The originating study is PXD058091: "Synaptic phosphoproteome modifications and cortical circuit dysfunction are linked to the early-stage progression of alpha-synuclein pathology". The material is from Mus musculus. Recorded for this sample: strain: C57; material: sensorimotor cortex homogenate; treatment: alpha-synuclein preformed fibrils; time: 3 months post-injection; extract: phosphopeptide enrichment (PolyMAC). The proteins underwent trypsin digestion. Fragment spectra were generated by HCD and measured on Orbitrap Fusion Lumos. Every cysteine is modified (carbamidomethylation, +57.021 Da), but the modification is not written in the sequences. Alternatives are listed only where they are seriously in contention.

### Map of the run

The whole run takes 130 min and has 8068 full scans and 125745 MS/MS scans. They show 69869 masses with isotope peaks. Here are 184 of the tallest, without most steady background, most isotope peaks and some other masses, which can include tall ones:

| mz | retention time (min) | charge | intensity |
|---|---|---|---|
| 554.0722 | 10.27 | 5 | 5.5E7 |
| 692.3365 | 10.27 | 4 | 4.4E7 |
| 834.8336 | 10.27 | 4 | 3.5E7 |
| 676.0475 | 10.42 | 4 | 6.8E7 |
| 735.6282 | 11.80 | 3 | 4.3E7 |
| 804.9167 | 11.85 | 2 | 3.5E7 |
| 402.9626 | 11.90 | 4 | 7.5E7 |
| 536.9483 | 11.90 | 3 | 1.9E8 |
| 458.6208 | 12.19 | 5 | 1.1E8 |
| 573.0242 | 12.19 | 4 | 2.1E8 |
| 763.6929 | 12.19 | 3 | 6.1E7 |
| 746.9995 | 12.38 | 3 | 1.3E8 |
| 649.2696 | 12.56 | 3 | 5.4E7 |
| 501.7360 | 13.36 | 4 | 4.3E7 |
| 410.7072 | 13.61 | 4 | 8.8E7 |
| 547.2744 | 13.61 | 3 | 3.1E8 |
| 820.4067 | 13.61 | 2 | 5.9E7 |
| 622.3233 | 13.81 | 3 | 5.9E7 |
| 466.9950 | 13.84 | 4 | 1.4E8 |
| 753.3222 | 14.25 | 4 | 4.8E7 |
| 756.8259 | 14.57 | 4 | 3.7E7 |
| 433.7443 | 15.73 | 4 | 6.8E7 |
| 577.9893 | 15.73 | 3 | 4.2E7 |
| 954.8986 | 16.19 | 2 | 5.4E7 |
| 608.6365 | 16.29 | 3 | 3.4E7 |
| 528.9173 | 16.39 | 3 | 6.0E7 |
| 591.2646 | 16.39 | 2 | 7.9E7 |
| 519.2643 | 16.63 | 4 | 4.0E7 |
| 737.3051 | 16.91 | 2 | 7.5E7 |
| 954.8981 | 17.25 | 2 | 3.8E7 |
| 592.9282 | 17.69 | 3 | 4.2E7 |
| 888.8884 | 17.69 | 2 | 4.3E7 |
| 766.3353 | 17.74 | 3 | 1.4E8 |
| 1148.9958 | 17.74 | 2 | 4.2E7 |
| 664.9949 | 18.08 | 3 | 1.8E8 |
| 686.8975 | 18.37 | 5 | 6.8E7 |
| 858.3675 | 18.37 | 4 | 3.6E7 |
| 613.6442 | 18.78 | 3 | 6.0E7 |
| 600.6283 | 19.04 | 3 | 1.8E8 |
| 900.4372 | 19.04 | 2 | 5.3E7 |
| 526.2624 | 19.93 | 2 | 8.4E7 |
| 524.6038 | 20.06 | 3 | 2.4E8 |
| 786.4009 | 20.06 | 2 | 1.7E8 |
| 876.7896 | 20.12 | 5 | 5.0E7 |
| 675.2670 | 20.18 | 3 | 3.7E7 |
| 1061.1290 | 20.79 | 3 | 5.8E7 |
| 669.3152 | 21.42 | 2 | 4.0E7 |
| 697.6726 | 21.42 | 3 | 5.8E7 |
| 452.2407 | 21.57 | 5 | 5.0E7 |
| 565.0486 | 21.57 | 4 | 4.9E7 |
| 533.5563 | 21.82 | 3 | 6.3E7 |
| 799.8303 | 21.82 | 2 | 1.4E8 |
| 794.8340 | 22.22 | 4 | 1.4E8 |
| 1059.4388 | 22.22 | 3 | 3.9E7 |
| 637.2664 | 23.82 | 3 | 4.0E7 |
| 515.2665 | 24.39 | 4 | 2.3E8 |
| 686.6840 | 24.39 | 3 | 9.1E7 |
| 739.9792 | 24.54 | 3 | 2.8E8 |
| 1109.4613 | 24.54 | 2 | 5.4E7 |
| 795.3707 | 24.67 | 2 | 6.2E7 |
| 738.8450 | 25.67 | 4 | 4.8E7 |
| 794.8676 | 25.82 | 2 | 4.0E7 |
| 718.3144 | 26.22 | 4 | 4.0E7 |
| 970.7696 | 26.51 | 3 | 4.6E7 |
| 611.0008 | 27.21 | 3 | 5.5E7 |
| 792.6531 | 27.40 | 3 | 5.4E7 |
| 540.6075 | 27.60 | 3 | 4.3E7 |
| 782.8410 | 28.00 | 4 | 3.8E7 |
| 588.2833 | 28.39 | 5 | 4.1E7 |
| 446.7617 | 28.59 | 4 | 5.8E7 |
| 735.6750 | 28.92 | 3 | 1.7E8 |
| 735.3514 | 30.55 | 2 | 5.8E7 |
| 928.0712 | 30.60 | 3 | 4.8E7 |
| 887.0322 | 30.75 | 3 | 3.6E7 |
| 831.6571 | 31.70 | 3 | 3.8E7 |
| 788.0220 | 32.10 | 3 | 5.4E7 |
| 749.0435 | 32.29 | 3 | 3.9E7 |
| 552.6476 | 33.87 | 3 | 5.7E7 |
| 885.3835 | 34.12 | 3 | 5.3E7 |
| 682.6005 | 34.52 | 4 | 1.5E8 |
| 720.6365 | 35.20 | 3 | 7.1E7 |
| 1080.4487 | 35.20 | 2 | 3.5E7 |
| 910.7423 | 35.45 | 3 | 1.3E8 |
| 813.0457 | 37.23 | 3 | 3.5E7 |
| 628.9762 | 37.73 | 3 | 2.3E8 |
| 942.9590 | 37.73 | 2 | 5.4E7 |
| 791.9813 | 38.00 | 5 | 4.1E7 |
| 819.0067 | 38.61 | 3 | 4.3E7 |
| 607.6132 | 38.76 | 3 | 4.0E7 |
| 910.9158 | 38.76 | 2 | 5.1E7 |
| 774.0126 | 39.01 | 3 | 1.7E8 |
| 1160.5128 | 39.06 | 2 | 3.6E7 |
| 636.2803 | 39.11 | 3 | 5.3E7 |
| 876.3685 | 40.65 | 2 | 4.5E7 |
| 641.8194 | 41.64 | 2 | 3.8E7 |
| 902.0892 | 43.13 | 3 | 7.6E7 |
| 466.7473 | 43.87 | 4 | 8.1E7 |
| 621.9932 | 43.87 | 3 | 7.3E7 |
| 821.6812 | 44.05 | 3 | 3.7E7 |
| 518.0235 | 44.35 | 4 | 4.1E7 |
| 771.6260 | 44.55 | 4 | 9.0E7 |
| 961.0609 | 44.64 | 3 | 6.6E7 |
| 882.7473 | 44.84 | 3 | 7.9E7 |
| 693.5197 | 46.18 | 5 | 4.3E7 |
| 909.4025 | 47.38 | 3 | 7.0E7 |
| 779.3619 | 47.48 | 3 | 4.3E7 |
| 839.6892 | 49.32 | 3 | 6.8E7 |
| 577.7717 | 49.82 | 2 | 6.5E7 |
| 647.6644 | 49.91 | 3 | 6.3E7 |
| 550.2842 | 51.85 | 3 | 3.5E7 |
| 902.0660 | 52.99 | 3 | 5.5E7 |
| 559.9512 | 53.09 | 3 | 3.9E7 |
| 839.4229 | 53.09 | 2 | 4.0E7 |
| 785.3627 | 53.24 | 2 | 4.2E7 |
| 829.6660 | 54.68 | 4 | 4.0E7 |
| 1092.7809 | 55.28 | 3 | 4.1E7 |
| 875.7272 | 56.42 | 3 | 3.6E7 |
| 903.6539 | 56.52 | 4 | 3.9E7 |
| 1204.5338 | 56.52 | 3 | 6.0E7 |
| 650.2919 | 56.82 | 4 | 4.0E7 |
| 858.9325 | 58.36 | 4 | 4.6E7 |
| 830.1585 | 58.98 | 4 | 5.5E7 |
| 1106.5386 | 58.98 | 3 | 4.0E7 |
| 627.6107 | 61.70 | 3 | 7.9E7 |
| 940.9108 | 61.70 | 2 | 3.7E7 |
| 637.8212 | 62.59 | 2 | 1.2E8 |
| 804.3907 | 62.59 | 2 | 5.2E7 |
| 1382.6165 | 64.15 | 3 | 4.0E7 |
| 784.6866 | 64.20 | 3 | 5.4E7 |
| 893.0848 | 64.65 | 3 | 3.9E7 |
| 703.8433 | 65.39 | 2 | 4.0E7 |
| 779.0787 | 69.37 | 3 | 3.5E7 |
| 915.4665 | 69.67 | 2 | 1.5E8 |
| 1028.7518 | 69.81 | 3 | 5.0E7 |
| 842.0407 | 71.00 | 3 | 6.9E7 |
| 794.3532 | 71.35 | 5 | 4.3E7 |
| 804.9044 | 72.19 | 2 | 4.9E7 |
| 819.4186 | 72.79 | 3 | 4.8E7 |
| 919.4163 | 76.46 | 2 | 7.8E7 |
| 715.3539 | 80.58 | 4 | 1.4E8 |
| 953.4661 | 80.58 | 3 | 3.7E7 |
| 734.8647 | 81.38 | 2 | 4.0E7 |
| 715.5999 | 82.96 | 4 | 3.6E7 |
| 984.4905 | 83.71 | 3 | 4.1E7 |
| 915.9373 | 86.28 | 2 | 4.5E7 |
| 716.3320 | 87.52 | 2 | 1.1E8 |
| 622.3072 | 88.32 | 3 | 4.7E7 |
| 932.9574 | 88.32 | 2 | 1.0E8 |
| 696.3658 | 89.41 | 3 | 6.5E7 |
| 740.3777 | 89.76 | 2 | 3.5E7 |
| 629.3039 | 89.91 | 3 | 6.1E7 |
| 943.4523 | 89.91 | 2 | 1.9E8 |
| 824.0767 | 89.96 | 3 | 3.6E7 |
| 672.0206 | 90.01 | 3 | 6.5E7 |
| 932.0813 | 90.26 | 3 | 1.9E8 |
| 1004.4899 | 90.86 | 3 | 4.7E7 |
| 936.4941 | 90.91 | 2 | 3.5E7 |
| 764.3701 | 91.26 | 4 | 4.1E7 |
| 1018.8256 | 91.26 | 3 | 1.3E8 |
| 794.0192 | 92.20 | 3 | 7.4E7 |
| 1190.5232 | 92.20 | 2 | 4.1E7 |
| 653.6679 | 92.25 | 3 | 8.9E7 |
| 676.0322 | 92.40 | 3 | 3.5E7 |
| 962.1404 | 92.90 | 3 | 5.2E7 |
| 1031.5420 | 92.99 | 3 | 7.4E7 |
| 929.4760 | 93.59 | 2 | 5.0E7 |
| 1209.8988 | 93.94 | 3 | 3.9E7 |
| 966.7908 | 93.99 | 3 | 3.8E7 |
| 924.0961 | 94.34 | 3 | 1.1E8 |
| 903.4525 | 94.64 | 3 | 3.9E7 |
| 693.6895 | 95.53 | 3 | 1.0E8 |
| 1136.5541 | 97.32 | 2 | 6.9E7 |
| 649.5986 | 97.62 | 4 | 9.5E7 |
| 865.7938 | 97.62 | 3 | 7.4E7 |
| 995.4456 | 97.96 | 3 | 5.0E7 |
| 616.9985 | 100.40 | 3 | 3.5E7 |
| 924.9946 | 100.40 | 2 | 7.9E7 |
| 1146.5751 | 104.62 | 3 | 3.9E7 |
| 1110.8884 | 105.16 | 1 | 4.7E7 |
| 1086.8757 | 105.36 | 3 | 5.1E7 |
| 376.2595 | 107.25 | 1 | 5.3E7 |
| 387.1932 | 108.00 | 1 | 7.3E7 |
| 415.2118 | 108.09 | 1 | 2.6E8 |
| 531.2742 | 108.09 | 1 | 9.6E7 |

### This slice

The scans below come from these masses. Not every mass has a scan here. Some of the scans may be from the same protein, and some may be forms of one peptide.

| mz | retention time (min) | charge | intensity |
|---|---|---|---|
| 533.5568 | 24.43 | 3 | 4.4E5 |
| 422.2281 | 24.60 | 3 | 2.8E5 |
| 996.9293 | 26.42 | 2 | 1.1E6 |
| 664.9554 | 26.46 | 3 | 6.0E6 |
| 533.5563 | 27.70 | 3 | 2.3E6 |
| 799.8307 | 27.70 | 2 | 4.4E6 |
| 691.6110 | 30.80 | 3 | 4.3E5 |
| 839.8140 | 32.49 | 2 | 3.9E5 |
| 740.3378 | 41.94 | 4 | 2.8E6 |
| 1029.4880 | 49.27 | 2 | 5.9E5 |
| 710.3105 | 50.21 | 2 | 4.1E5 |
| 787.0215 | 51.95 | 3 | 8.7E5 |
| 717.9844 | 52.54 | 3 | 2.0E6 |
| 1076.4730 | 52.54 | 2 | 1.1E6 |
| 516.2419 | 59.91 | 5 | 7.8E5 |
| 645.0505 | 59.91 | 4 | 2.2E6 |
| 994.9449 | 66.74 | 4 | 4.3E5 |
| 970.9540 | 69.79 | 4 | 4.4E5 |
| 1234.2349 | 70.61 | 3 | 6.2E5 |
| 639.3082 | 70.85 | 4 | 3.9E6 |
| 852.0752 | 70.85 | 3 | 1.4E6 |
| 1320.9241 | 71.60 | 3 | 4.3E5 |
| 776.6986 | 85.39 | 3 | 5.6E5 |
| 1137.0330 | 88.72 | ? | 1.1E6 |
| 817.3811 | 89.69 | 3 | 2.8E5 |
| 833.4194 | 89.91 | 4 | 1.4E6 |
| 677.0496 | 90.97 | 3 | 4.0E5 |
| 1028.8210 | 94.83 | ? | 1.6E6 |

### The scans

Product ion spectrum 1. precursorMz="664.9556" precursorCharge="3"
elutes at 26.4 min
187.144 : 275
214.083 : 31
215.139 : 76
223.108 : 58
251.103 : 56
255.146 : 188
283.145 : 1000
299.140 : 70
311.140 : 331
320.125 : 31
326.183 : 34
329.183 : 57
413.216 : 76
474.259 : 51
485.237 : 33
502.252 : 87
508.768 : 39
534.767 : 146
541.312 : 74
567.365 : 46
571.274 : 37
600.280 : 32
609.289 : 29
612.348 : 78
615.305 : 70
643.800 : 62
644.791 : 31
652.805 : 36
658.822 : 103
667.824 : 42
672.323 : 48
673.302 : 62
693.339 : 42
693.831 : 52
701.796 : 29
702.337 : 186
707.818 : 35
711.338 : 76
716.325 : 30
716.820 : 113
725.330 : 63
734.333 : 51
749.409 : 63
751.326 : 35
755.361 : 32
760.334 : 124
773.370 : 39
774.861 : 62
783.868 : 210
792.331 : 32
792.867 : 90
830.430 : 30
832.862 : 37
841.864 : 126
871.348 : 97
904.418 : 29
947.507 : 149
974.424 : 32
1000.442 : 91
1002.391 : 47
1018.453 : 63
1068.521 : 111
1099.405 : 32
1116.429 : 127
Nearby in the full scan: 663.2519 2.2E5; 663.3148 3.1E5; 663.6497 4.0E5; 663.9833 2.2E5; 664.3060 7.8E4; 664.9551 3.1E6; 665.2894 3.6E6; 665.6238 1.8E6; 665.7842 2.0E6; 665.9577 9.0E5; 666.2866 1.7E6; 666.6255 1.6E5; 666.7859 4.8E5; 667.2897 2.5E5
Fragment matches:
a2+	283.145
b2+	311.140
y2+	255.146
y9+	947.507
y16++	841.864
y15++	760.334
y14++	716.820
y6+	612.348
y15-H3PO4++	711.338
y4+	413.216
y5+	541.312
y7+	749.409
y13++	673.302
int(YS-CO)	223.108
int(YS)	251.103
y9++	474.259
y14-H3PO4++	667.824
y10-H3PO4++	508.768
y16-H2O++	832.862
y14-H2O++	707.818
y15-H2O++	751.326
y3+	326.183
b7+	792.331
y12++	644.791
Rank 1: FYYSSGSSS[Phospho]PTHAKSAHV
ID confidence: 95%
Runners-up: nothing close

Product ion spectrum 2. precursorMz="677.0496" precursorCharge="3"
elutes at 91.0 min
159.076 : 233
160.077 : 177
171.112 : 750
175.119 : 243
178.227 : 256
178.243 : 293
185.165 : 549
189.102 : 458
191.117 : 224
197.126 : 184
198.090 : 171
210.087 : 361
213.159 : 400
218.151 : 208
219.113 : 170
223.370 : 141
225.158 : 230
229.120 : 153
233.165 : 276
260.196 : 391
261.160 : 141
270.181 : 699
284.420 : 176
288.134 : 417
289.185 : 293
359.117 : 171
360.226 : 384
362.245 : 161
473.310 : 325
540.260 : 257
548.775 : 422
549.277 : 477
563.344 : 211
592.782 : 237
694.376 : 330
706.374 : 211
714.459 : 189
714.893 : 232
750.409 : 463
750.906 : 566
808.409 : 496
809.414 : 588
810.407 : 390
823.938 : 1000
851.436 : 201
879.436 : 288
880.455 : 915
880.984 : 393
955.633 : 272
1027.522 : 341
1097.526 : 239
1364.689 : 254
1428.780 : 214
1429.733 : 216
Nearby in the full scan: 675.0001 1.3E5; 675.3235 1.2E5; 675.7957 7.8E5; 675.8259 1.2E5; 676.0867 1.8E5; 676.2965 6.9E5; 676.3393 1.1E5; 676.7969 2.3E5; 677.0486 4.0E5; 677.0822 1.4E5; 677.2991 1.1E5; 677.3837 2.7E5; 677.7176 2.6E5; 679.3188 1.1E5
Fragment matches:
y15++	823.938
b2+	171.112
b3+	270.181
y14++ iso1	750.906
y14++	750.409
y4+	360.226
y5+	473.310
y3+	289.185
y9+	955.633
y13++	714.893
y13+	1428.780
y13-NH3++	706.374
y2+	218.151
y7+	714.459
Rank 1: AVVIFANDEDIKQILAAAK
ID confidence: 99%
Runners-up: nothing close

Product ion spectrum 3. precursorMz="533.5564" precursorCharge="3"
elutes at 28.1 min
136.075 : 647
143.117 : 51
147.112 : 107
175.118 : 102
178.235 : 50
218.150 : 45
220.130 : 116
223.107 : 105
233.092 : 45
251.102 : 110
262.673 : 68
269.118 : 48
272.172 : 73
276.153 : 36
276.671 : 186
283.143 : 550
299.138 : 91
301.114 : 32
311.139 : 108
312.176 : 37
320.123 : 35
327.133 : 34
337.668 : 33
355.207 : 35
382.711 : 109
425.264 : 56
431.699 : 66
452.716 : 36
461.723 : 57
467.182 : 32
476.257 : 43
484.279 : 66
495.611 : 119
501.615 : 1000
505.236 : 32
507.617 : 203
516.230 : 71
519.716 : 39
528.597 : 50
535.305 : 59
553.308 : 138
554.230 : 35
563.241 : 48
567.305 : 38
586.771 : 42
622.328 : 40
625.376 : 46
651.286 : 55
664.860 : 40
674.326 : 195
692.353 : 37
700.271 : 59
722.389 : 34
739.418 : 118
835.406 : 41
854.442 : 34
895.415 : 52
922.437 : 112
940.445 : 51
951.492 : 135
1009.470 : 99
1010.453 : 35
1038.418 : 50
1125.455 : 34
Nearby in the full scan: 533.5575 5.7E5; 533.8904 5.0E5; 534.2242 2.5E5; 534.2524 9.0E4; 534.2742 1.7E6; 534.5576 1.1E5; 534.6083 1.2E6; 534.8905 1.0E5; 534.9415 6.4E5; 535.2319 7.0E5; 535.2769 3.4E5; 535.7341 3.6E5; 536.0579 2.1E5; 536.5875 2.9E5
Against scan 1, this peptide measures about 394.20 Da lighter. Recurring here: that scan's b2+. Moved by the same mass, divided by the ion's charge: scan 1's y5+ to 147.112 (y1+ here), y6+ to 218.150 (y2+ here), y7+ to 355.207 (y3+ here), y9+ to 553.308 (y5+ here), y14++ to 519.716 (y10++ here).
Fragment matches:
immonium Y	136.075
a2+	283.143
y5+	553.308
b2+	311.139
y1+	147.112
y10-H3PO4+	940.445
y10+	1038.418
y2+	218.150
y6-H3PO4+	622.328
y10++	519.716
y3+	355.207
y11-H2O++	554.230
y11+	1125.455
Rank 1: FYYSSGSSS[Phospho]PTHAK
ID confidence: 80%
Runners-up: FYYSSGSS[Phospho]SPTHAK, 5%; FYYSSGS[Phospho]SSPTHAK, 5%
The fragments leave the site open.

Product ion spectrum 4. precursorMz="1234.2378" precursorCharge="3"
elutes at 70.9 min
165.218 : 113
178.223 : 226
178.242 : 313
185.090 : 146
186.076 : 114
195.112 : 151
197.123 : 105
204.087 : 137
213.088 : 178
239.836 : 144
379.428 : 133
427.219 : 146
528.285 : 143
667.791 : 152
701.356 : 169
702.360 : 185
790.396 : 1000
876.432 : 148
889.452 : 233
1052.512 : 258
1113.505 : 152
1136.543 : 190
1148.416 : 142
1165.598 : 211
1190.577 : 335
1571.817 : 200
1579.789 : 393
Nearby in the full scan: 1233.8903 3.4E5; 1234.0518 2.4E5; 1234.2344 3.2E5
Fragment matches:
y14++	790.396
y14+	1579.789
y9+	1052.512
y8+	889.452
y10+	1165.598
int(PD)	213.088
b12+	1113.505
int(PP)	195.112
b2+	185.090
int(PDIT)	427.219
Rank 1: SPSANSPQSSAVSPT[Phospho]PDITSEPPGYIYSSNFHAVK via the M+1 peak
ID confidence: 20%
Runners-up: SPSANSPQSSAVS[Phospho]PTPDITSEPPGYIYSSNFHAVK via the M+1 peak, 15%; SPSANS[Phospho]PQSSAVSPTPDITSEPPGYIYSSNFHAVK via the M+1 peak, 10%; SPSANSPQSSAVSPTPDIT[Phospho]SEPPGYIYSSNFHAVK via the M+1 peak, 5%; something unlisted, 50%
The fragments leave the site open.

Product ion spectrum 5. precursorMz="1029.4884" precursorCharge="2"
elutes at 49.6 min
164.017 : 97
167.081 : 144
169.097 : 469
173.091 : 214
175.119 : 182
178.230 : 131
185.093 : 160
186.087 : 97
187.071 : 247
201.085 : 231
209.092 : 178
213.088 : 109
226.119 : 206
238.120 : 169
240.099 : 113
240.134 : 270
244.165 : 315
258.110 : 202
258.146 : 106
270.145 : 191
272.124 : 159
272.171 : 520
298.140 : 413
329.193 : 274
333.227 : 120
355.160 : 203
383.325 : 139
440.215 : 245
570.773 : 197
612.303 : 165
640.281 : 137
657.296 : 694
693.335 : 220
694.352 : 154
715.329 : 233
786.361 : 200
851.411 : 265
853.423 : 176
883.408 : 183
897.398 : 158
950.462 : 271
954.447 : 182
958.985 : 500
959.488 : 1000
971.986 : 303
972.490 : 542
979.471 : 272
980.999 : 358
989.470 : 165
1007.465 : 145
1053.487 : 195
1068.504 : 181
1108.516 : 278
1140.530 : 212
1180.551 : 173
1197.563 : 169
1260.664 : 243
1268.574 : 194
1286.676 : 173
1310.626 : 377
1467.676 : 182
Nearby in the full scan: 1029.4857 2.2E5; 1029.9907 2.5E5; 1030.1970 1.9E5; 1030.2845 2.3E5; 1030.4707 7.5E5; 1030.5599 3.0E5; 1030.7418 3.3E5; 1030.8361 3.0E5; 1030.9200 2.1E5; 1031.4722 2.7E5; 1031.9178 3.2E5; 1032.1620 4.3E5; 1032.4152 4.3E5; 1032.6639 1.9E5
Fragment matches:
b6+	657.296
y10+	1108.516
y3+	329.193
b9+	950.462
y1+	175.119
b8+	853.423
y9+	1007.465
b6-NH3+	640.281
Rank 1: RAGEQDPVPTPAELTS[Phospho]PGR
ID confidence: 40%
Runners-up: RAGEQDPVPT[Phospho]PAELTSPGR, 35%; RAGEQDPVPTPAELT[Phospho]SPGR, 10%
The fragments leave the site open.

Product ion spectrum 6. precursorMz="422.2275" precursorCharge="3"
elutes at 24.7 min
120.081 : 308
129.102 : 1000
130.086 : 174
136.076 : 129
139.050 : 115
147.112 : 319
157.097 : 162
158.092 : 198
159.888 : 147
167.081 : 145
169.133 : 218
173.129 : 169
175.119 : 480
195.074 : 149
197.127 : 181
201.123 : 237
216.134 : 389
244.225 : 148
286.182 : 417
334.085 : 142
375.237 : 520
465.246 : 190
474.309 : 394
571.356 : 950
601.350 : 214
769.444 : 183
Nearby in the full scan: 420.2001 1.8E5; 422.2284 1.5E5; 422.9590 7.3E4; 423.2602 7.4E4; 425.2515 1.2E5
Fragment matches:
y5+	571.356
y3+	375.237
y1+	175.119
y5++	286.182
y4+	474.309
int(SK)	216.134
b2+	201.123
int(PV-CO)	169.133
y1-NH3+	158.092
int(PV)	197.127
a2+	173.129
Rank 1: LSKS[Phospho]PTPVLSR
ID confidence: 75%
Runners-up: LS[Phospho]KSPTPVLSR, 10%; LSKSPT[Phospho]PVLSR, 10%
The fragments leave the site open.

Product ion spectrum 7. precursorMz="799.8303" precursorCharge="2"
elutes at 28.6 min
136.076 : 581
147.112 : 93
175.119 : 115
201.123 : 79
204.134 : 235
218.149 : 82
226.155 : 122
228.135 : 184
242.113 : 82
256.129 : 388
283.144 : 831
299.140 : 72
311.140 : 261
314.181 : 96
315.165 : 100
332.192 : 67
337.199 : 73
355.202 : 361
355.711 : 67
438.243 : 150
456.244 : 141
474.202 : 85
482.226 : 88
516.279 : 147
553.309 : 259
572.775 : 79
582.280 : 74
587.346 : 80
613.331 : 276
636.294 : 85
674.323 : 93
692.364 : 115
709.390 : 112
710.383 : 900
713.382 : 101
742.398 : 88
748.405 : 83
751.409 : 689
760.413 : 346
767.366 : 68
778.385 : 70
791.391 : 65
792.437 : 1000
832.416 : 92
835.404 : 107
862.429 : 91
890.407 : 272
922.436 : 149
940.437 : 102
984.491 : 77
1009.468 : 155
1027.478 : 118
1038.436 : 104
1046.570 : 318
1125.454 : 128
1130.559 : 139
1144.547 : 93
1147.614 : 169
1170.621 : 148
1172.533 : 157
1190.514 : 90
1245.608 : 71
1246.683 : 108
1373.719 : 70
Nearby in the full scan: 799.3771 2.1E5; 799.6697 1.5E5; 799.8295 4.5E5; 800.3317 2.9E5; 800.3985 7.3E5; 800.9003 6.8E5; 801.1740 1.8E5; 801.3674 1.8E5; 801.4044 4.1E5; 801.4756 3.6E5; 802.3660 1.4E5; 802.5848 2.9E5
Relative to scan 1, this peptide measures about 394.20 Da lighter. Shared peaks include that scan's b2+. Moved by the same mass: scan 1's y5+ to 147.112 (y1+ here), y6+ to 218.149 (y2+ here), y7+ to 355.202 (y3+ here), y9+ to 553.309 (y5+ here).
Fragment matches:
a2+	283.144
immonium Y	136.076
y3+	355.202
b2+	311.140
y5+	553.309
y4-H2O+	438.243
y11+	1125.454
y11-H3PO4+	1027.478
y10+	1038.436
y10-H3PO4+	940.437
y1+	147.112
b3+	474.202
y2+	218.149
y2-NH3+	201.123
y3-H2O+	337.199
Rank 1: FYYSSGSSS[Phospho]PTHAK
ID confidence: 55%
Runners-up: FYYSSGS[Phospho]SSPTHAK, 20%; FYYSSGSS[Phospho]SPTHAK, 15%; FYYSS[Phospho]GSSSPTHAK, 5%
The fragments leave the site open.

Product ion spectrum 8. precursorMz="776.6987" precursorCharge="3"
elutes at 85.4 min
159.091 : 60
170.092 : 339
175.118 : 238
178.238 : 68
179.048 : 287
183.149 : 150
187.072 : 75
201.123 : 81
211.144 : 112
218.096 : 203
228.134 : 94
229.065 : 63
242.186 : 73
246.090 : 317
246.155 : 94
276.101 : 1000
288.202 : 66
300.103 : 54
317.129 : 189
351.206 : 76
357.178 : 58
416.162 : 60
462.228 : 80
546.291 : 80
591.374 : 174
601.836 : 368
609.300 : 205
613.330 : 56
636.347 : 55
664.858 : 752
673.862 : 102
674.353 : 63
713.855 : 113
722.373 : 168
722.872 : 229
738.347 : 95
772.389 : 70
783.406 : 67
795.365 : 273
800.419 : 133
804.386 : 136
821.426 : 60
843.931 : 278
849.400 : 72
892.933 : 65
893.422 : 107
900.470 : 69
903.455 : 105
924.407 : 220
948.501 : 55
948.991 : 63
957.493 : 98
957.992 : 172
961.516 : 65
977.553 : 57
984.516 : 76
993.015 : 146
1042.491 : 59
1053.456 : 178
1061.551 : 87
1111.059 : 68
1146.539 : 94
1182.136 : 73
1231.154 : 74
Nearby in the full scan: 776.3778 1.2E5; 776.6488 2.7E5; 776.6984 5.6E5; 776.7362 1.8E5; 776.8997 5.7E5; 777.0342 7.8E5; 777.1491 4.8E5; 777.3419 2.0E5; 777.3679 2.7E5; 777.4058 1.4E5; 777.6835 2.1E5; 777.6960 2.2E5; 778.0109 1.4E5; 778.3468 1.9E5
Fragment matches:
y12-H3PO4++	664.858
y10++	601.836
b2+	246.090
y16-H3PO4++	843.931
y1+	175.118
y13-H3PO4++ iso1	722.872
a2+	218.096
b3+	317.129
y4+	591.374
y18-H3PO4++ iso1	957.992
y13-H3PO4++	722.373
y19-H3PO4++	993.015
y15-H3PO4++	800.419
y12++	713.855
y18-H3PO4++	957.493
y15++	849.400
y17-H3PO4++	900.470
y16++	892.933
b2-NH3+	229.065
y8+	977.553
y11-H3PO4++	636.347
b3-NH3+	300.103
Rank 1: NMANLSGVN[Deamidated]GS[Phospho]PQSALDFIRR
ID confidence: 90%
Runners-up: nothing close

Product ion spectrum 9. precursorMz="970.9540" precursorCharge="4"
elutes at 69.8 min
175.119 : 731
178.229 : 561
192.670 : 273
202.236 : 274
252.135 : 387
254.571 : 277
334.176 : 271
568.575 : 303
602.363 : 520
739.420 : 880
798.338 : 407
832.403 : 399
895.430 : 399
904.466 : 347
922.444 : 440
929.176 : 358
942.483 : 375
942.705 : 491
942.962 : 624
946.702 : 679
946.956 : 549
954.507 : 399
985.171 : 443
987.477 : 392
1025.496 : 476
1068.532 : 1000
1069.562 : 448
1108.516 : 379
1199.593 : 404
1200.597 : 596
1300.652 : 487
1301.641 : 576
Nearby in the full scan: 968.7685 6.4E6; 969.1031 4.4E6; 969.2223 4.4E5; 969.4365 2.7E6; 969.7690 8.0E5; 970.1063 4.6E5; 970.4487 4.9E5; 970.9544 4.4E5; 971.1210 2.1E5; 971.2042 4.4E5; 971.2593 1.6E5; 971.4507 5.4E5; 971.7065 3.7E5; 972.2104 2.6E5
Fragment matches:
y6+	739.420
y1+	175.119
y10+ iso1	1200.597
y5+	602.363
b12+	1300.652
y10+	1199.593
y8+	954.507
b9+	987.477
b3+	334.176
Rank 1: GIYSCIHGVAIEERQSVMNS[Phospho]PTATMNNTHSNILR
ID confidence: 45%
Runners-up: GIYSCIHGVAIEERQS[Phospho]VMNSPTATMNNTHSNILR, 10%; something unlisted, 45%
The fragments leave the site open.

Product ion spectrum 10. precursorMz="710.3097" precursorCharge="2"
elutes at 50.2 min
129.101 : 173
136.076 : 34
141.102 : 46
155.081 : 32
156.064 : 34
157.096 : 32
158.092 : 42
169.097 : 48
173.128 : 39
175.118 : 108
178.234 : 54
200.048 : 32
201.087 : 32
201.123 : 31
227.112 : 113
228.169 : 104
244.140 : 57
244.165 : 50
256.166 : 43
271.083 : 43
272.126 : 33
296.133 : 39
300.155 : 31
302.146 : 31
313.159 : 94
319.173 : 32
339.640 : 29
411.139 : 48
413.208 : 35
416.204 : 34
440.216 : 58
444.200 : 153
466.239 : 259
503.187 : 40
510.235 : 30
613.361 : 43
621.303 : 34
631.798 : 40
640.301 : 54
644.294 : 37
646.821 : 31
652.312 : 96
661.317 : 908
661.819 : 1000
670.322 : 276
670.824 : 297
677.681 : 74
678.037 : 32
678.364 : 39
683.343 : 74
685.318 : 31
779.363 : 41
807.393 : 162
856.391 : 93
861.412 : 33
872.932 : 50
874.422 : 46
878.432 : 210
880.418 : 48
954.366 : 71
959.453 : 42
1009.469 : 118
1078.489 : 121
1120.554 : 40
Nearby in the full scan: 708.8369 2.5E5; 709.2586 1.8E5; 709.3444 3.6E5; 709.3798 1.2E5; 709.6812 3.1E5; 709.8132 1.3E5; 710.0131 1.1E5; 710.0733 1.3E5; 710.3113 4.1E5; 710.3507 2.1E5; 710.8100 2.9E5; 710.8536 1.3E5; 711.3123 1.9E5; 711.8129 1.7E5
Fragment matches:
prec-H3PO4++ iso1	661.819
prec-H3PO4++	661.317
y4+	466.239
y8+	878.432
b4-H3PO4+	444.200
y10-H3PO4+	1078.489
y9+	1009.469
b2-NH3+	227.112
y1+	175.118
b3-H3PO4+	313.159
b8-H3PO4+	856.391
b8+	954.366
b2+	244.140
b3+	411.139
y1-NH3+	158.092
y8-NH3+	861.412
y3+	319.173
y3-NH3+	302.146
Rank 1: SRS[Phospho]MPSLDFSGR
ID confidence: 99%
Runners-up: nothing close

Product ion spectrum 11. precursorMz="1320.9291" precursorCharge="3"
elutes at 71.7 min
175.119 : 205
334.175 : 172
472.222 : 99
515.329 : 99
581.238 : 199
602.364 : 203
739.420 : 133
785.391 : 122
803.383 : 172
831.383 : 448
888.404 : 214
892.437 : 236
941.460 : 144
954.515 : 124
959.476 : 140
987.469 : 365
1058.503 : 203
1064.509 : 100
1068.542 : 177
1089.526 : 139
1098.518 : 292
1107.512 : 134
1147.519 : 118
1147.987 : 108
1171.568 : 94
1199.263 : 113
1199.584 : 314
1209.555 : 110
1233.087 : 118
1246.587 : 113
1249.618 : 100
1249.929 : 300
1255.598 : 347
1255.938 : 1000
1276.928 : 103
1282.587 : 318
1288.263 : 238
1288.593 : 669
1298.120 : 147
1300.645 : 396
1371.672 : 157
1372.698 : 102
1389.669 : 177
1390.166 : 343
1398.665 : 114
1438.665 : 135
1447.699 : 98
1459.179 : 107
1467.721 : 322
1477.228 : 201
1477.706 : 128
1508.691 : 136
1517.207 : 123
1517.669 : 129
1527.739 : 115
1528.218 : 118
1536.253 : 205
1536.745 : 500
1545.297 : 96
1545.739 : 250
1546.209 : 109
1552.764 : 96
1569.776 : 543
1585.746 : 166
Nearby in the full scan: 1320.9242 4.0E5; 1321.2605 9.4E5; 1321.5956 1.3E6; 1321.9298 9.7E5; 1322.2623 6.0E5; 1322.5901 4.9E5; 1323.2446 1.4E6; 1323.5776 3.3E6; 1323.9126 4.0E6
Fragment matches:
prec-H3PO4+++ iso1	1288.593
y14+	1569.776
b7+	831.383
b12+	1300.645
b9+	987.469
y10+	1199.584
prec-H3PO4+++	1288.263
b8+	888.404
y1+	175.119
b10+	1058.503
y5+	602.364
b5+	581.238
y9+	1068.542
a7+	803.383
b3+	334.175
y12+	1371.672
b17-H3PO4++	941.460
a9+	959.476
y25-H3PO4++	1438.665
y6+	739.420
y8+	954.515
y14++	785.391
b20-H3PO4++	1147.519
y4+	515.329
y14-NH3+	1552.764
Rank 1: GIYSCIHGVAIEERQS[Phospho]VMNS[Phospho]PTATMNNTHSNILR
ID confidence: 99%
Runners-up: nothing close

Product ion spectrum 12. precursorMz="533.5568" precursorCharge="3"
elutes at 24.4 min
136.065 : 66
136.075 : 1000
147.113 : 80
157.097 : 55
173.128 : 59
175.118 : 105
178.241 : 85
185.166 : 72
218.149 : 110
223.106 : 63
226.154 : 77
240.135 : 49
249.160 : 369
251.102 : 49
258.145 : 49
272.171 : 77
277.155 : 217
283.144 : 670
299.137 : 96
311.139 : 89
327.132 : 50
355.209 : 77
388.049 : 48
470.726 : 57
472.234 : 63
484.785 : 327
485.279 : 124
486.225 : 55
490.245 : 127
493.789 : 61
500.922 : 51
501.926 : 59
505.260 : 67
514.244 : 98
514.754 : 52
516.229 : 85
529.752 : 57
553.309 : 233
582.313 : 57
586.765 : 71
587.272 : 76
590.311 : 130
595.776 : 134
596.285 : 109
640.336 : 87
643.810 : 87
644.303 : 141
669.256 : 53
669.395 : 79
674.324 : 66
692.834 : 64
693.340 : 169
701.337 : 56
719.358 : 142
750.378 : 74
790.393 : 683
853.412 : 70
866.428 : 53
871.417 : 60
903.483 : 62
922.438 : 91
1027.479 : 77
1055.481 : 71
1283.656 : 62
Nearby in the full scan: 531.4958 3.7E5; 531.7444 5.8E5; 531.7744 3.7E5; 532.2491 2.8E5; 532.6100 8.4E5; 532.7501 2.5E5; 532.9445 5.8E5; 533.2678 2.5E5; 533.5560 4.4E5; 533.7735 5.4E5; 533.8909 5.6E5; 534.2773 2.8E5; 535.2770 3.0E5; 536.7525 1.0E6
Fragment matches:
immonium Y	136.075
a2+	283.144
y5+	553.309
y5++	277.155
y12-H3PO4++	595.776
y2+	218.149
y11-H3PO4++	514.244
b2+	311.139
y6+	640.336
y1+	147.113
y3+	355.209
y11-H3PO4+	1027.479
y9-H2O+	853.412
y9+	871.417
y10-H3PO4++	470.726
Rank 1: FYYSS[Phospho]GSSSPTHAK
ID confidence: 50%
Runners-up: FYYSSGS[Phospho]SSPTHAK, 20%; FYYSSGSS[Phospho]SPTHAK, 15%; FYYS[Phospho]SGSSSPTHAK, 5%
The fragments leave the site open.

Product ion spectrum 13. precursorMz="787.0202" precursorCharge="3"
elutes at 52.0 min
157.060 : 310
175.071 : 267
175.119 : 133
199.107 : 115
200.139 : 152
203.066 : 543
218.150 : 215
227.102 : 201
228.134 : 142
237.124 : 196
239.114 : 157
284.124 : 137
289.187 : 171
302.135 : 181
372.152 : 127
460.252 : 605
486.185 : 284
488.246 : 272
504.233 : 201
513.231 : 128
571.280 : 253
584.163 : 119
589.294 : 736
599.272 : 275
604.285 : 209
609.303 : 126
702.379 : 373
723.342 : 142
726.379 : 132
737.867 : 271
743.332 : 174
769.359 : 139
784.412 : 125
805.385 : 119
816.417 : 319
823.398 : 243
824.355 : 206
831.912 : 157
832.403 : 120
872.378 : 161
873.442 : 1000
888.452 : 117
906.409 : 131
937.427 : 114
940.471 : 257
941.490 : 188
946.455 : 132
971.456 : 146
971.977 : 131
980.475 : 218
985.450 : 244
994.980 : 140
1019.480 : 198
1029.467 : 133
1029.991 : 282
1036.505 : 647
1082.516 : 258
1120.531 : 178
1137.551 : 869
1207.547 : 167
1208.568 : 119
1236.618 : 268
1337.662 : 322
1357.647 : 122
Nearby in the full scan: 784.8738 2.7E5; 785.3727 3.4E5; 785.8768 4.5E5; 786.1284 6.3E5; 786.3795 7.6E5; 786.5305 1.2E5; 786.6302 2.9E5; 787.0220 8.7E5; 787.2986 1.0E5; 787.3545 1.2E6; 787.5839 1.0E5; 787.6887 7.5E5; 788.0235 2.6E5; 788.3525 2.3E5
Fragment matches:
y9+	873.442
y11+	1137.551
y6+	589.294
y10+	1036.505
y5+	460.252
b2+	203.066
y7+	702.379
y13+	1337.662
y8+	816.417
b5-H3PO4+	486.185
b6-H3PO4+	599.272
y14++	737.867
y12+	1236.618
a2+	175.071
y6-H2O+	571.280
y16-NH3++	823.398
y19-H3PO4++	980.475
y2+	218.150
y10-NH3+	1019.480
b3+	302.135
y11-NH3+	1120.531
y3+	289.187
y16++	831.912
int(TH)	239.114
y2-H2O+	200.139
int(NI)	228.134
b3-H2O+	284.124
y19++	1029.467
b10-H3PO4++	513.231
int(EGNA)	372.152
b5+	584.163
y17++	888.452
Rank 1: SDVS[Phospho]DISTHTVTYGNIEGNAAK
ID confidence: 99%
Runners-up: nothing close

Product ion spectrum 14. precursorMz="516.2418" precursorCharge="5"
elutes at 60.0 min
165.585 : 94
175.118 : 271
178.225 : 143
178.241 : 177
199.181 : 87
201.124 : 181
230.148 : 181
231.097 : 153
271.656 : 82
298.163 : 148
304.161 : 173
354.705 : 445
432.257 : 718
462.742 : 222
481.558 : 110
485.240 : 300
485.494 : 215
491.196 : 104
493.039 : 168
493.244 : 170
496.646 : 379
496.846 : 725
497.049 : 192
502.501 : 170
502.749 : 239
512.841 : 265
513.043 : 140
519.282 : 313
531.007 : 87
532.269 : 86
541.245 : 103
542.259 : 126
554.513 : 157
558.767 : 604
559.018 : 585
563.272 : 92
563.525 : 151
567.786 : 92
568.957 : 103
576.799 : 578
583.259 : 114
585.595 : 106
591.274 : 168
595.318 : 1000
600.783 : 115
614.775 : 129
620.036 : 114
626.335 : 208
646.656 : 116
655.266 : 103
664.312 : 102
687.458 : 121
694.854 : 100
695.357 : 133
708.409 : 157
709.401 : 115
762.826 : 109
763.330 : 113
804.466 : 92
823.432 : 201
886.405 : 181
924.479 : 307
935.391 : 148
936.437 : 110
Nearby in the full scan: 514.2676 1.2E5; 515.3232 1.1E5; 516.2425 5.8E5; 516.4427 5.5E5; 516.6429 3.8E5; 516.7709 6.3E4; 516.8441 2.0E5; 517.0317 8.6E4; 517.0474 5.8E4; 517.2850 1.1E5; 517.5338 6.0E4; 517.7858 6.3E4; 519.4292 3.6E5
Fragment matches:
y4+	595.318
prec-H3PO4^5 iso1	496.846
y3+	432.257
y9++	576.799
y5++	354.705
prec-H3PO4^5	496.646
y8++	519.282
y7+	924.479
y1+	175.118
prec-NH3^5	512.841
y7++	462.742
y10++	626.335
y6+	823.432
prec-H3PO4^5 iso2	497.049
b2+	230.148
b15-H3PO4++	886.405
y2+	304.161
y5+	708.409
y4++	298.163
b15++	935.391
prec-NH3^5 iso1	513.043
y11++ iso1	695.357
b10-H3PO4++	614.775
b5-H3PO4+	542.259
y15+++	646.656
b14+++	585.595
b11-H3PO4++	664.312
y11++	694.854
y9-H2O++	567.786
Rank 1: TKENS[Phospho]PHWEHVDLTDIYKER
ID confidence: 85%
Runners-up: T[Phospho]KENSPHWEHVDLTDIYKER, 15%
The fragments leave the site open.

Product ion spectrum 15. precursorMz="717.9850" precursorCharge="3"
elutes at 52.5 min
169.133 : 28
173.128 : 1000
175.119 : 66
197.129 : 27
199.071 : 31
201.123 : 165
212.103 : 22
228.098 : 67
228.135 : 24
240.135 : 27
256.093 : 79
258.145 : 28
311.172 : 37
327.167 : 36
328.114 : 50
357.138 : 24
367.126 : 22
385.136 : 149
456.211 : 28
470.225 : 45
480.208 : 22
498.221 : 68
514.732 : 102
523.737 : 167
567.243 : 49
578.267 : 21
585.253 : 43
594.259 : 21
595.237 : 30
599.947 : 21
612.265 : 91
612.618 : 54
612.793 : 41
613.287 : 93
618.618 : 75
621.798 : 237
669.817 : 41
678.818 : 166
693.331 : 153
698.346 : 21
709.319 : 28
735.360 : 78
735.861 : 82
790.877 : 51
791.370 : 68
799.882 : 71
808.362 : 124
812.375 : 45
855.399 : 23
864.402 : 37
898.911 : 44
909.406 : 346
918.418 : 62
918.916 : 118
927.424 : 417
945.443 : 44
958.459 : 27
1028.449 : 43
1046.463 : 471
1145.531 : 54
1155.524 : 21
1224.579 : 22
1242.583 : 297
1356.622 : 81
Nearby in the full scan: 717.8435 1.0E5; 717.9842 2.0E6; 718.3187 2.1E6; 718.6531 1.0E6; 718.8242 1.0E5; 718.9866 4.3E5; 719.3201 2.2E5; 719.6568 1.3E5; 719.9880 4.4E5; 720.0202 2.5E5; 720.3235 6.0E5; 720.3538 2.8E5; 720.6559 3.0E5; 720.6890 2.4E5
Fragment matches:
a2+	173.128
y8+	1046.463
y16-H3PO4++	927.424
y7+	909.406
y10+	1242.583
y10++	621.798
y8++	523.737
y11++	678.818
b2+	201.123
y5+	693.331
y6+	808.362
y8-H2O++	514.732
y10-NH3++	613.287
y12++ iso1	735.861
y11+	1356.622
y12++	735.360
y13++	799.882
y13-NH3++	791.370
y1+	175.119
y9+	1145.531
y13-H2O++	790.877
b8-H3PO4+	812.375
y15-H3PO4++	898.911
b6-H3PO4+	585.253
y8-H2O+	1028.449
y11-H2O++	669.817
y10-H2O++	612.793
y14++	864.402
int(NPV)	311.172
b4-H3PO4+	327.167
int(PV-CO)	169.133
b3+	258.145
b5-H3PO4+	456.211
b3-H2O+	240.135
int(PV)	197.129
int(IN)	228.135
y14-H2O++	855.399
y10-H2O+	1224.579
int(NP)	212.103
Rank 1: SLGS[Phospho]EEINPVHTDNFQER
ID confidence: 99%
Runners-up: nothing close

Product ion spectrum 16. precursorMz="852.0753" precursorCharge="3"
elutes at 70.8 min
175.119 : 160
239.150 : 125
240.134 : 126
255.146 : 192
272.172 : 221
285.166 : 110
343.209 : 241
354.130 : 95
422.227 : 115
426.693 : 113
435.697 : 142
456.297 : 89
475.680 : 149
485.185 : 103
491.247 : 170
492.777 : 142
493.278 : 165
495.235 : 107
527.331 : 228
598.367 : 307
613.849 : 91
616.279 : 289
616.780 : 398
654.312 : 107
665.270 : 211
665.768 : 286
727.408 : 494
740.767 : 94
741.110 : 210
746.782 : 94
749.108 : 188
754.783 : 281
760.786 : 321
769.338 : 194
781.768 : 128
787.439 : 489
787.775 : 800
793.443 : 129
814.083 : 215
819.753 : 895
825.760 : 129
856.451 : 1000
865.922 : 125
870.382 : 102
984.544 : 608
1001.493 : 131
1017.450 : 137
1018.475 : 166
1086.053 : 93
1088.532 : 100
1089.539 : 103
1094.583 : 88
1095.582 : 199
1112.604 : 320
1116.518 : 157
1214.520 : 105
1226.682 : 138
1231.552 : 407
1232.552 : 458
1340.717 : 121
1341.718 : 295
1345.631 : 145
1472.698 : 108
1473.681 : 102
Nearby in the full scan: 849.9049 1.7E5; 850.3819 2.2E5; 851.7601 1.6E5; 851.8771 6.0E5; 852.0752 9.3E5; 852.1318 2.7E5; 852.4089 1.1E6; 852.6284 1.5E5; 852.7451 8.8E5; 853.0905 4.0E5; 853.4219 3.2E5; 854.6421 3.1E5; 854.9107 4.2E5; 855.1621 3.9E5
Fragment matches:
y8+	856.451
y9+	984.544
y7+	727.408
b10-H3PO4+ iso1	1232.552
b10-H3PO4+	1231.552
b10-H3PO4++ iso1	616.780
y10+	1112.604
y6+	598.367
b10-H3PO4++	616.279
b10++ iso1	665.768
y3+	343.209
y5+	527.331
y2+	272.172
b10++	665.270
y10-NH3+	1095.582
b6-H3PO4+	769.338
y2-NH3+	255.146
b4-H3PO4+	491.247
y9++ iso1	493.278
y1+	175.119
b9-H3PO4+	1116.518
b7-H2O++	475.680
y9++	492.777
b7-H3PO4++	435.697
b8-H3PO4+	1017.450
y12+	1340.717
b3+	422.227
b2+	285.166
b12-H3PO4+	1472.698
b5-H3PO4+	654.312
b7-H3PO4+	870.382
y4+	456.297
Rank 1: RQHS[Phospho]YDTFVDLQKEEAALAPR
ID confidence: 98%
Runners-up: nothing close

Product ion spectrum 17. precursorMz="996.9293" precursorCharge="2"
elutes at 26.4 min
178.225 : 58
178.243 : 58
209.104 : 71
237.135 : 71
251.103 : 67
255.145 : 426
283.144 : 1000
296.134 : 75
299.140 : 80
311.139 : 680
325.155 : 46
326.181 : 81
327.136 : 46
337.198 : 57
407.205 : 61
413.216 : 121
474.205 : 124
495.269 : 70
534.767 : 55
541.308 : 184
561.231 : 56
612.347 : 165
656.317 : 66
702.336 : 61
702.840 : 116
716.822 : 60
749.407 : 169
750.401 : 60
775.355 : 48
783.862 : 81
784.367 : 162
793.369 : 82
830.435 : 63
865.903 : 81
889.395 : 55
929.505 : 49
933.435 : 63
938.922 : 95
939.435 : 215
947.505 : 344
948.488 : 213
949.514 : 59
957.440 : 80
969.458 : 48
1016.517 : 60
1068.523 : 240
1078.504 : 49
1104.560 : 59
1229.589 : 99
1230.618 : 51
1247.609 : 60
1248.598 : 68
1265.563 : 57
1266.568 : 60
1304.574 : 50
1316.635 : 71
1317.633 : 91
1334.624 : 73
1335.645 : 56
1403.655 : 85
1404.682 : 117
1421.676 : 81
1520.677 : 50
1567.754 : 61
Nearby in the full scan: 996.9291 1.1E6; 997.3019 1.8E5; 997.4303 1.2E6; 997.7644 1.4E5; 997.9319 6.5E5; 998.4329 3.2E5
The same neutral mass as scan 1, in a different charge state and at about the same time. Shared peaks include scan 1's y2+, y3+, y4+, y5+, y6+, y7+, y9+ and y14++.
Fragment matches:
a2+	283.144
b2+	311.139
y2+	255.145
y9+	947.505
y5+	541.308
y7+	749.407
y6+	612.347
b3+	474.205
y4+	413.216
y3+	326.181
y15-H3PO4+	1421.676
int(YY-CO)	299.140
int(SAH)	296.134
y2-H2O+	237.135
int(HA)	209.104
int(YS)	251.103
int(PTHA)	407.205
y14++	716.822
y10-H3PO4+	1016.517
y13-H3PO4+	1247.609
int(HAK)	337.198
b4+	561.231
b17-H3PO4++	889.395
y9-H2O+	929.505
int(YY)	327.136
Rank 1: FYYSSGSSS[Phospho]PTHAKSAHV
ID confidence: 85%
Runners-up: FYYSSGSS[Phospho]SPTHAKSAHV, 5%
The fragments leave the site open.

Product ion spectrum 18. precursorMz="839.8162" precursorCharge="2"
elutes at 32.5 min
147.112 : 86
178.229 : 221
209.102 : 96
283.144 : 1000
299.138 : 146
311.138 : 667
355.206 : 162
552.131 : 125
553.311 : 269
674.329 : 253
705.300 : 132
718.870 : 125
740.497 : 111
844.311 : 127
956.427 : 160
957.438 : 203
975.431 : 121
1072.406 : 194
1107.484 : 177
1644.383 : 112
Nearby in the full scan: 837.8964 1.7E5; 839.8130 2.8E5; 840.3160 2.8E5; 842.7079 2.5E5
Fragment matches:
a2+	283.144
b2+	311.138
y5+	553.311
y3+	355.206
int(HA)	209.102
y1+	147.112
Rank 1: FYYS[Phospho]SGSSS[Phospho]PTHAK
ID confidence: 20%
Runners-up: FYYSS[Phospho]GSSS[Phospho]PTHAK, 15%; FYYSSGS[Phospho]SS[Phospho]PTHAK, 15%; FYYSSGSS[Phospho]S[Phospho]PTHAK, 10%; something unlisted, 40%
The fragments leave the site open.

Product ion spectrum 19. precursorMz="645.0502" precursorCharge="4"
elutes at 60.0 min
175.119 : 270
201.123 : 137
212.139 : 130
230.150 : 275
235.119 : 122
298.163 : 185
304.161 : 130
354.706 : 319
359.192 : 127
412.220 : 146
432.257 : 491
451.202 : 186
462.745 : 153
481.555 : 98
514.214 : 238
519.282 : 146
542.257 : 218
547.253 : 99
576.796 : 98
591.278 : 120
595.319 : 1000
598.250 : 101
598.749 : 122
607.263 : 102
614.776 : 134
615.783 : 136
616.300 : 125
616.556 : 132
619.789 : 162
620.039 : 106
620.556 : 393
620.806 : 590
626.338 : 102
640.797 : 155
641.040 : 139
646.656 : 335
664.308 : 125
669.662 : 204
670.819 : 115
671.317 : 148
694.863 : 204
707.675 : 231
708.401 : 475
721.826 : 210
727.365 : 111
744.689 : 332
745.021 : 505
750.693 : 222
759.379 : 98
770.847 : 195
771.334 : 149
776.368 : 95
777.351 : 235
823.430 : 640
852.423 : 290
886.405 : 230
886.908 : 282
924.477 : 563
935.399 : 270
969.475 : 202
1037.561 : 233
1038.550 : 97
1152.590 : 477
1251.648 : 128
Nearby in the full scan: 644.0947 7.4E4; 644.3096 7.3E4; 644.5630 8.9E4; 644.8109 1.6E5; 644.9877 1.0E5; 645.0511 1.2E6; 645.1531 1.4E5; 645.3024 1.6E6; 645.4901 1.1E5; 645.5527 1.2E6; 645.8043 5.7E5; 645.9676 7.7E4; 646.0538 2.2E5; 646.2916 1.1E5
Same neutral mass as scan 14, in a different charge state and at about the same time. The peaks in common include that scan's y6+, y7+, y7++, y8++, y9++, y10++, y11++ and y15+++.
Fragment matches:
y4+	595.319
y6+	823.430
prec-H3PO4++++ iso1	620.806
y7+	924.477
y3+	432.257
y9+	1152.590
y5+	708.401
prec-H3PO4++++	620.556
y15+++	646.656
y5++	354.706
y13++	852.423
b15-H3PO4++ iso1	886.908
b2+	230.150
y1+	175.119
b15++	935.399
b12+++	514.214
y8+	1037.561
b15-H3PO4++	886.405
b5-H3PO4+	542.257
b12-H3PO4++	721.826
y11++	694.863
y15++	969.475
y4++	298.163
y19++++	619.789
prec-NH3++++	640.797
y7++	462.745
y8++	519.282
y6++	412.220
b10-H3PO4++	614.776
y2+	304.161
b2-H2O+	212.139
y10+	1251.648
b3+	359.192
b11-H3PO4++	664.308
int(PH)	235.119
y19++++ iso1	620.039
y10++	626.338
y9++	576.796
y12++	759.379
b7-H3PO4+	776.368
Rank 1: TKENS[Phospho]PHWEHVDLTDIYKER
ID confidence: 95%
Runners-up: nothing close

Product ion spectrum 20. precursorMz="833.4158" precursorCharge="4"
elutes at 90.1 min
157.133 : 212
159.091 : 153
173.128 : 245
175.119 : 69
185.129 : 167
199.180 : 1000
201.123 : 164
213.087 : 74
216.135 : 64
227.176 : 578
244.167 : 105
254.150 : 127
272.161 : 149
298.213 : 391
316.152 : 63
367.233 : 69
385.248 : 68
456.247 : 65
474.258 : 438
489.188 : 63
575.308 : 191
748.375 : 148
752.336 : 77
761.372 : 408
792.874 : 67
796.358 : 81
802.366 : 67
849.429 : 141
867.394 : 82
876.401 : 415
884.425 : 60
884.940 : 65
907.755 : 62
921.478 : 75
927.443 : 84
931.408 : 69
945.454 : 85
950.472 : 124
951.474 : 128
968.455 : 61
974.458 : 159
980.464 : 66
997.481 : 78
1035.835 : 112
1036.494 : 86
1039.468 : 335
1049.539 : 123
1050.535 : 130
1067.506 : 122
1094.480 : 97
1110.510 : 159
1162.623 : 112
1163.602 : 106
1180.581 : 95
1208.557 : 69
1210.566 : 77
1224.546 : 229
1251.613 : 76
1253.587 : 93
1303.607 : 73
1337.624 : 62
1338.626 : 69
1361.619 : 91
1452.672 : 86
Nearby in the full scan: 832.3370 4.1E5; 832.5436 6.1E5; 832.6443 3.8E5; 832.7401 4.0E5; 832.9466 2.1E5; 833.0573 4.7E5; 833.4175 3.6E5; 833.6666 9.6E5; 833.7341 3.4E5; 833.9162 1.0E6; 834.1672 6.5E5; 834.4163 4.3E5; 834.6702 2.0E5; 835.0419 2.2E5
Fragment matches:
a2+	199.180
b2+	227.176
y4+	474.258
y8+	876.401
y7+	761.372
b3+	298.213
y9+	1039.468
int(LS-CO)	173.128
y11+	1224.546
int(IA-CO)	157.133
y5+	575.308
int(IA)	185.129
int(LS)	201.123
y10+	1110.510
immonium W	159.091
int(ALS)	272.161
int(ALS-H2O)	254.150
y13+	1452.672
y16++	927.443
y12+ iso1	1338.626
int(IALS)	385.248
y4-H2O+	456.247
int(SK)	216.135
int(SID)	316.152
y12+	1337.624
Rank 1: LIALSIDSVEDHLAWSKDINAYN[Deamidated]GETPTEK
ID confidence: 90%
Runners-up: nothing close

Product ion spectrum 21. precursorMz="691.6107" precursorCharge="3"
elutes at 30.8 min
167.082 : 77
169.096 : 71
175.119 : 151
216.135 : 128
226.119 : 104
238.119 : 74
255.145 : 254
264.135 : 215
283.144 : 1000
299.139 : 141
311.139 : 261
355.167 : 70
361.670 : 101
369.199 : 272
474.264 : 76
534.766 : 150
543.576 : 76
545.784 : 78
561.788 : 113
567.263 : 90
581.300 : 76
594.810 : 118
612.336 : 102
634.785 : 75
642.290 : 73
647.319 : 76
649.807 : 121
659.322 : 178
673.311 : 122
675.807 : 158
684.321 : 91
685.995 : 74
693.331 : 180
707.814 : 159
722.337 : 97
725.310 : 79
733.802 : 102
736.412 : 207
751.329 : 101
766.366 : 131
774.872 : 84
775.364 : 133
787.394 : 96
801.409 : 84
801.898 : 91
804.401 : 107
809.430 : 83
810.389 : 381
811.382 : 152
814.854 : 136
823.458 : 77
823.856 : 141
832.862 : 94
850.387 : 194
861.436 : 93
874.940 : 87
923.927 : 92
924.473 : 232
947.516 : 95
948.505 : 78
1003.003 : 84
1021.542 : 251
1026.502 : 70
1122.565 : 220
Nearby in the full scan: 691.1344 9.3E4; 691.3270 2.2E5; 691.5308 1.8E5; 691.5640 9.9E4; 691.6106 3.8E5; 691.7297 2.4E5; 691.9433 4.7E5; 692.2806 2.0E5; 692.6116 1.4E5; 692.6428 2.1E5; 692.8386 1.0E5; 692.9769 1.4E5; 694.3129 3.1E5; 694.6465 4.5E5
Fragment matches:
a2+	283.144
b2+	311.139
y2+	255.145
y14-H3PO4++	707.814
y13++	673.311
y6+	612.336
y15-H3PO4++	751.329
y9+	947.516
y16-H3PO4++	832.862
y9++	474.264
Rank 1: FYYSS[Phospho]GSSS[Phospho]PTHAKSAHV
ID confidence: 30%
Runners-up: FYYSSGSS[Phospho]S[Phospho]PTHAKSAHV, 15%; FYYSSGS[Phospho]SS[Phospho]PTHAKSAHV, 15%; FYYSS[Phospho]GS[Phospho]SSPTHAKSAHV, 10%; something unlisted, 30%
The fragments leave the site open.

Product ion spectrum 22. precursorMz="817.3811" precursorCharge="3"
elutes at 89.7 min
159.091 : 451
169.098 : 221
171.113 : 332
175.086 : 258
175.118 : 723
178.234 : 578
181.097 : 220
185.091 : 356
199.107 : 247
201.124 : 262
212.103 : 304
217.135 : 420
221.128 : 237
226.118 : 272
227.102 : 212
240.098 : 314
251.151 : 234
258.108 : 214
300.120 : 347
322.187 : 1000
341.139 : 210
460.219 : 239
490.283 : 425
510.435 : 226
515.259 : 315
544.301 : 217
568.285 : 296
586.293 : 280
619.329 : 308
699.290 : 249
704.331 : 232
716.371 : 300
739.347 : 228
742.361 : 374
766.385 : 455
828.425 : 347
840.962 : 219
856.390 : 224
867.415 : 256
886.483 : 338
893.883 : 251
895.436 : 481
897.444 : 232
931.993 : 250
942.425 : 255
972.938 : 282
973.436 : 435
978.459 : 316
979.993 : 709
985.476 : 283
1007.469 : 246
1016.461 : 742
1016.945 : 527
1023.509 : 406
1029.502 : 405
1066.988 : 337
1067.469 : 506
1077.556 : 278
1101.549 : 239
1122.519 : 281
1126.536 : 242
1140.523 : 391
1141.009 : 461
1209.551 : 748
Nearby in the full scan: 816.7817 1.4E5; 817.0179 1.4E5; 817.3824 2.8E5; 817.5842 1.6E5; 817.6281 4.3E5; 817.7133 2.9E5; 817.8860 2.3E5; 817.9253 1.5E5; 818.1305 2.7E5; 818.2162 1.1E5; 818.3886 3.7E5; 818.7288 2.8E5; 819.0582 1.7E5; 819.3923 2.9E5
Fragment matches:
y2+	322.187
y17++	1016.461
y1+	175.118
immonium W	159.091
y16++ iso1	973.436
y19++	1140.523
y6+	742.361
y18++	1066.988
b2+	171.113
y16++	972.938
b18++	1007.469
Rank 1: GIFTSGTWEERSDEISFADFR
ID confidence: 90%
Runners-up: nothing close

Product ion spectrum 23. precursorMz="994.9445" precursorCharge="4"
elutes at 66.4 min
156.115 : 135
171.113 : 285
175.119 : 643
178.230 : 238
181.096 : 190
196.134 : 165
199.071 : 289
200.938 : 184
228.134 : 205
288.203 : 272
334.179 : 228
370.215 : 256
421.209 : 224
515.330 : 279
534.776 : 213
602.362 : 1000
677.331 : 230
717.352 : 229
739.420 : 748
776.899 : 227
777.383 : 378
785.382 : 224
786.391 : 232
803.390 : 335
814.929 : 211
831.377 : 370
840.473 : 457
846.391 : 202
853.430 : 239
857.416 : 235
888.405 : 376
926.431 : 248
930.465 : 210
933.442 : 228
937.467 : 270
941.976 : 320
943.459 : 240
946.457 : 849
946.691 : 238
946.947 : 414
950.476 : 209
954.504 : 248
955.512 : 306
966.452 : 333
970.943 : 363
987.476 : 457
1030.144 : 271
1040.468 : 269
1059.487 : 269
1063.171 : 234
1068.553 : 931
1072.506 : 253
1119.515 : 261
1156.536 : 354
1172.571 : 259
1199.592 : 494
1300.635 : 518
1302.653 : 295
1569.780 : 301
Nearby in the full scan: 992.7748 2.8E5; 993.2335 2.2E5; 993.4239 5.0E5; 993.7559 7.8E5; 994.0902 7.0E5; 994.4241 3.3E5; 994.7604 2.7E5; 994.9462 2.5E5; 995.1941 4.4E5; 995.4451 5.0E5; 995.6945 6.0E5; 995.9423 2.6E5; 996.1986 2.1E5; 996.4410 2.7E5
Relative to scan 11, the neutral mass is about 15.98 Da heavier. The peaks in common include scan 11's y4+, y5+, y6+, y8+, y9+, y10+, y14+ and y14++.
Fragment matches:
y5+	602.362
y9+	1068.553
y6+	739.420
y1+	175.119
b12+	1300.635
y10+	1199.592
y7+	840.473
b9+	987.476
b8+	888.405
b7+	831.377
a7+	803.390
y14+	1569.780
b2+	171.113
y4+	515.330
y2+	288.203
y6++	370.215
y8+	954.504
b15++	857.416
y12-H2O++	677.331
b3+	334.179
y14++	785.382
b4+	421.209
y9++	534.776
int(NI)	228.134
Rank 1: GIYSCIHGVAIEERQS[Phospho]VM[Oxidation]NS[Phospho]PTATMNNTHSNILR
ID confidence: 90%
Runners-up: nothing close

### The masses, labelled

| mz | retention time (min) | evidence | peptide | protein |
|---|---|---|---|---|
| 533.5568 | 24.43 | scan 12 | FYYSS[Phospho]GSSSPTHAK (site uncertain) | Cldn11 |
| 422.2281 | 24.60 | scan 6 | LSKS[Phospho]PTPVLSR (site uncertain) | Sorbs1 |
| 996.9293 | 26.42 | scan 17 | FYYSSGSSS[Phospho]PTHAKSAHV (site uncertain) | Cldn11 |
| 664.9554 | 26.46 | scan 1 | FYYSSGSSS[Phospho]PTHAKSAHV | Cldn11 |
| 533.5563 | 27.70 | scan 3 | FYYSSGSSS[Phospho]PTHAK (site uncertain) | Cldn11 |
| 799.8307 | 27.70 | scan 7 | FYYSSGSSS[Phospho]PTHAK (site uncertain) | Cldn11 |
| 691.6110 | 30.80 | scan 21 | FYYSS[Phospho]GSSS[Phospho]PTHAKSAHV (only a guess) | Cldn11, if the peptide is right |
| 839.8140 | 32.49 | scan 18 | FYYS[Phospho]SGSSS[Phospho]PTHAK (only a guess) | Cldn11, if the peptide is right |
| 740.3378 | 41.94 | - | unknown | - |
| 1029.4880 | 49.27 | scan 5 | RAGEQDPVPTPAELTS[Phospho]PGR (site uncertain) | Sorbs1 |
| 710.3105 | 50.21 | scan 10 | SRS[Phospho]MPSLDFSGR | Sorbs1 |
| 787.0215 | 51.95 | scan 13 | SDVS[Phospho]DISTHTVTYGNIEGNAAK | Grin2b |
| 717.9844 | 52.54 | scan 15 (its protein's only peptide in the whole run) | SLGS[Phospho]EEINPVHTDNFQER | Cx3cl1 (rests on one peptide) |
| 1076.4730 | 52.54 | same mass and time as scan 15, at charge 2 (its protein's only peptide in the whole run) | SLGS[Phospho]EEINPVHTDNFQER | Cx3cl1 (rests on one peptide) |
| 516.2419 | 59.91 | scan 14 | TKENS[Phospho]PHWEHVDLTDIYKER (site uncertain) | Grin2b |
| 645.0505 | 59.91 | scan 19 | TKENS[Phospho]PHWEHVDLTDIYKER | Grin2b |
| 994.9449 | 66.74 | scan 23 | GIYSCIHGVAIEERQS[Phospho]VM[Oxidation]NS[Phospho]PTATMNNTHSNILR | Grin2b |
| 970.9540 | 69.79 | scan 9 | GIYSCIHGVAIEERQSVMNS[Phospho]PTATMNNTHSNILR (only a guess) | Grin2b, if the peptide is right |
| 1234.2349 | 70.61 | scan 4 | SPSANSPQSSAVSPT[Phospho]PDITSEPPGYIYSSNFHAVK via the M+1 peak (only a guess) | Sorbs1, if the peptide is right |
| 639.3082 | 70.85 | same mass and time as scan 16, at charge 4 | RQHS[Phospho]YDTFVDLQKEEAALAPR | Grin2b |
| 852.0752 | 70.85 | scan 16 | RQHS[Phospho]YDTFVDLQKEEAALAPR | Grin2b |
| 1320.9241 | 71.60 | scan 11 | GIYSCIHGVAIEERQS[Phospho]VMNS[Phospho]PTATMNNTHSNILR | Grin2b |
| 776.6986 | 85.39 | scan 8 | NMANLSGVN[Deamidated]GS[Phospho]PQSALDFIRR | Grin2b |
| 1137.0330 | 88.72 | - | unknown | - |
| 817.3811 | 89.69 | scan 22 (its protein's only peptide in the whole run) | GIFTSGTWEERSDEISFADFR | Rab3gap1 (rests on one peptide) |
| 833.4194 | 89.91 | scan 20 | LIALSIDSVEDHLAWSKDINAYN[Deamidated]GETPTEK | Prdx6 |
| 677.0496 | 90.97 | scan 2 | AVVIFANDEDIKQILAAAK | Grm7 |
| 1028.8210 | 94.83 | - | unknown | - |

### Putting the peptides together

- Scans 1, 3, 7, 12 and 17: 2 peptides of Claudin-11 (Cldn11, Q60771). These scans cover residues 190-207 of its 207 residues. Scans 18 and 21 may belong here too.
- Scans 5, 6 and 10: 3 peptides of Sorbin and SH3 domain-containing protein 1 (Sorbs1, Q62417). These scans cover residues 170-188 and 692-714 of its 1290 residues. Scan 4 may belong here too.
- Scans 8, 11, 13, 14, 16, 19 and 23: 5 peptides of Glutamate receptor ionotropic, NMDA 2B (Grin2b, Q01097). These scans cover residues 867-900, 907-927, 1058-1079, 1139-1158 and 1300-1320 of its 1482 residues. Scan 9 may belong here too.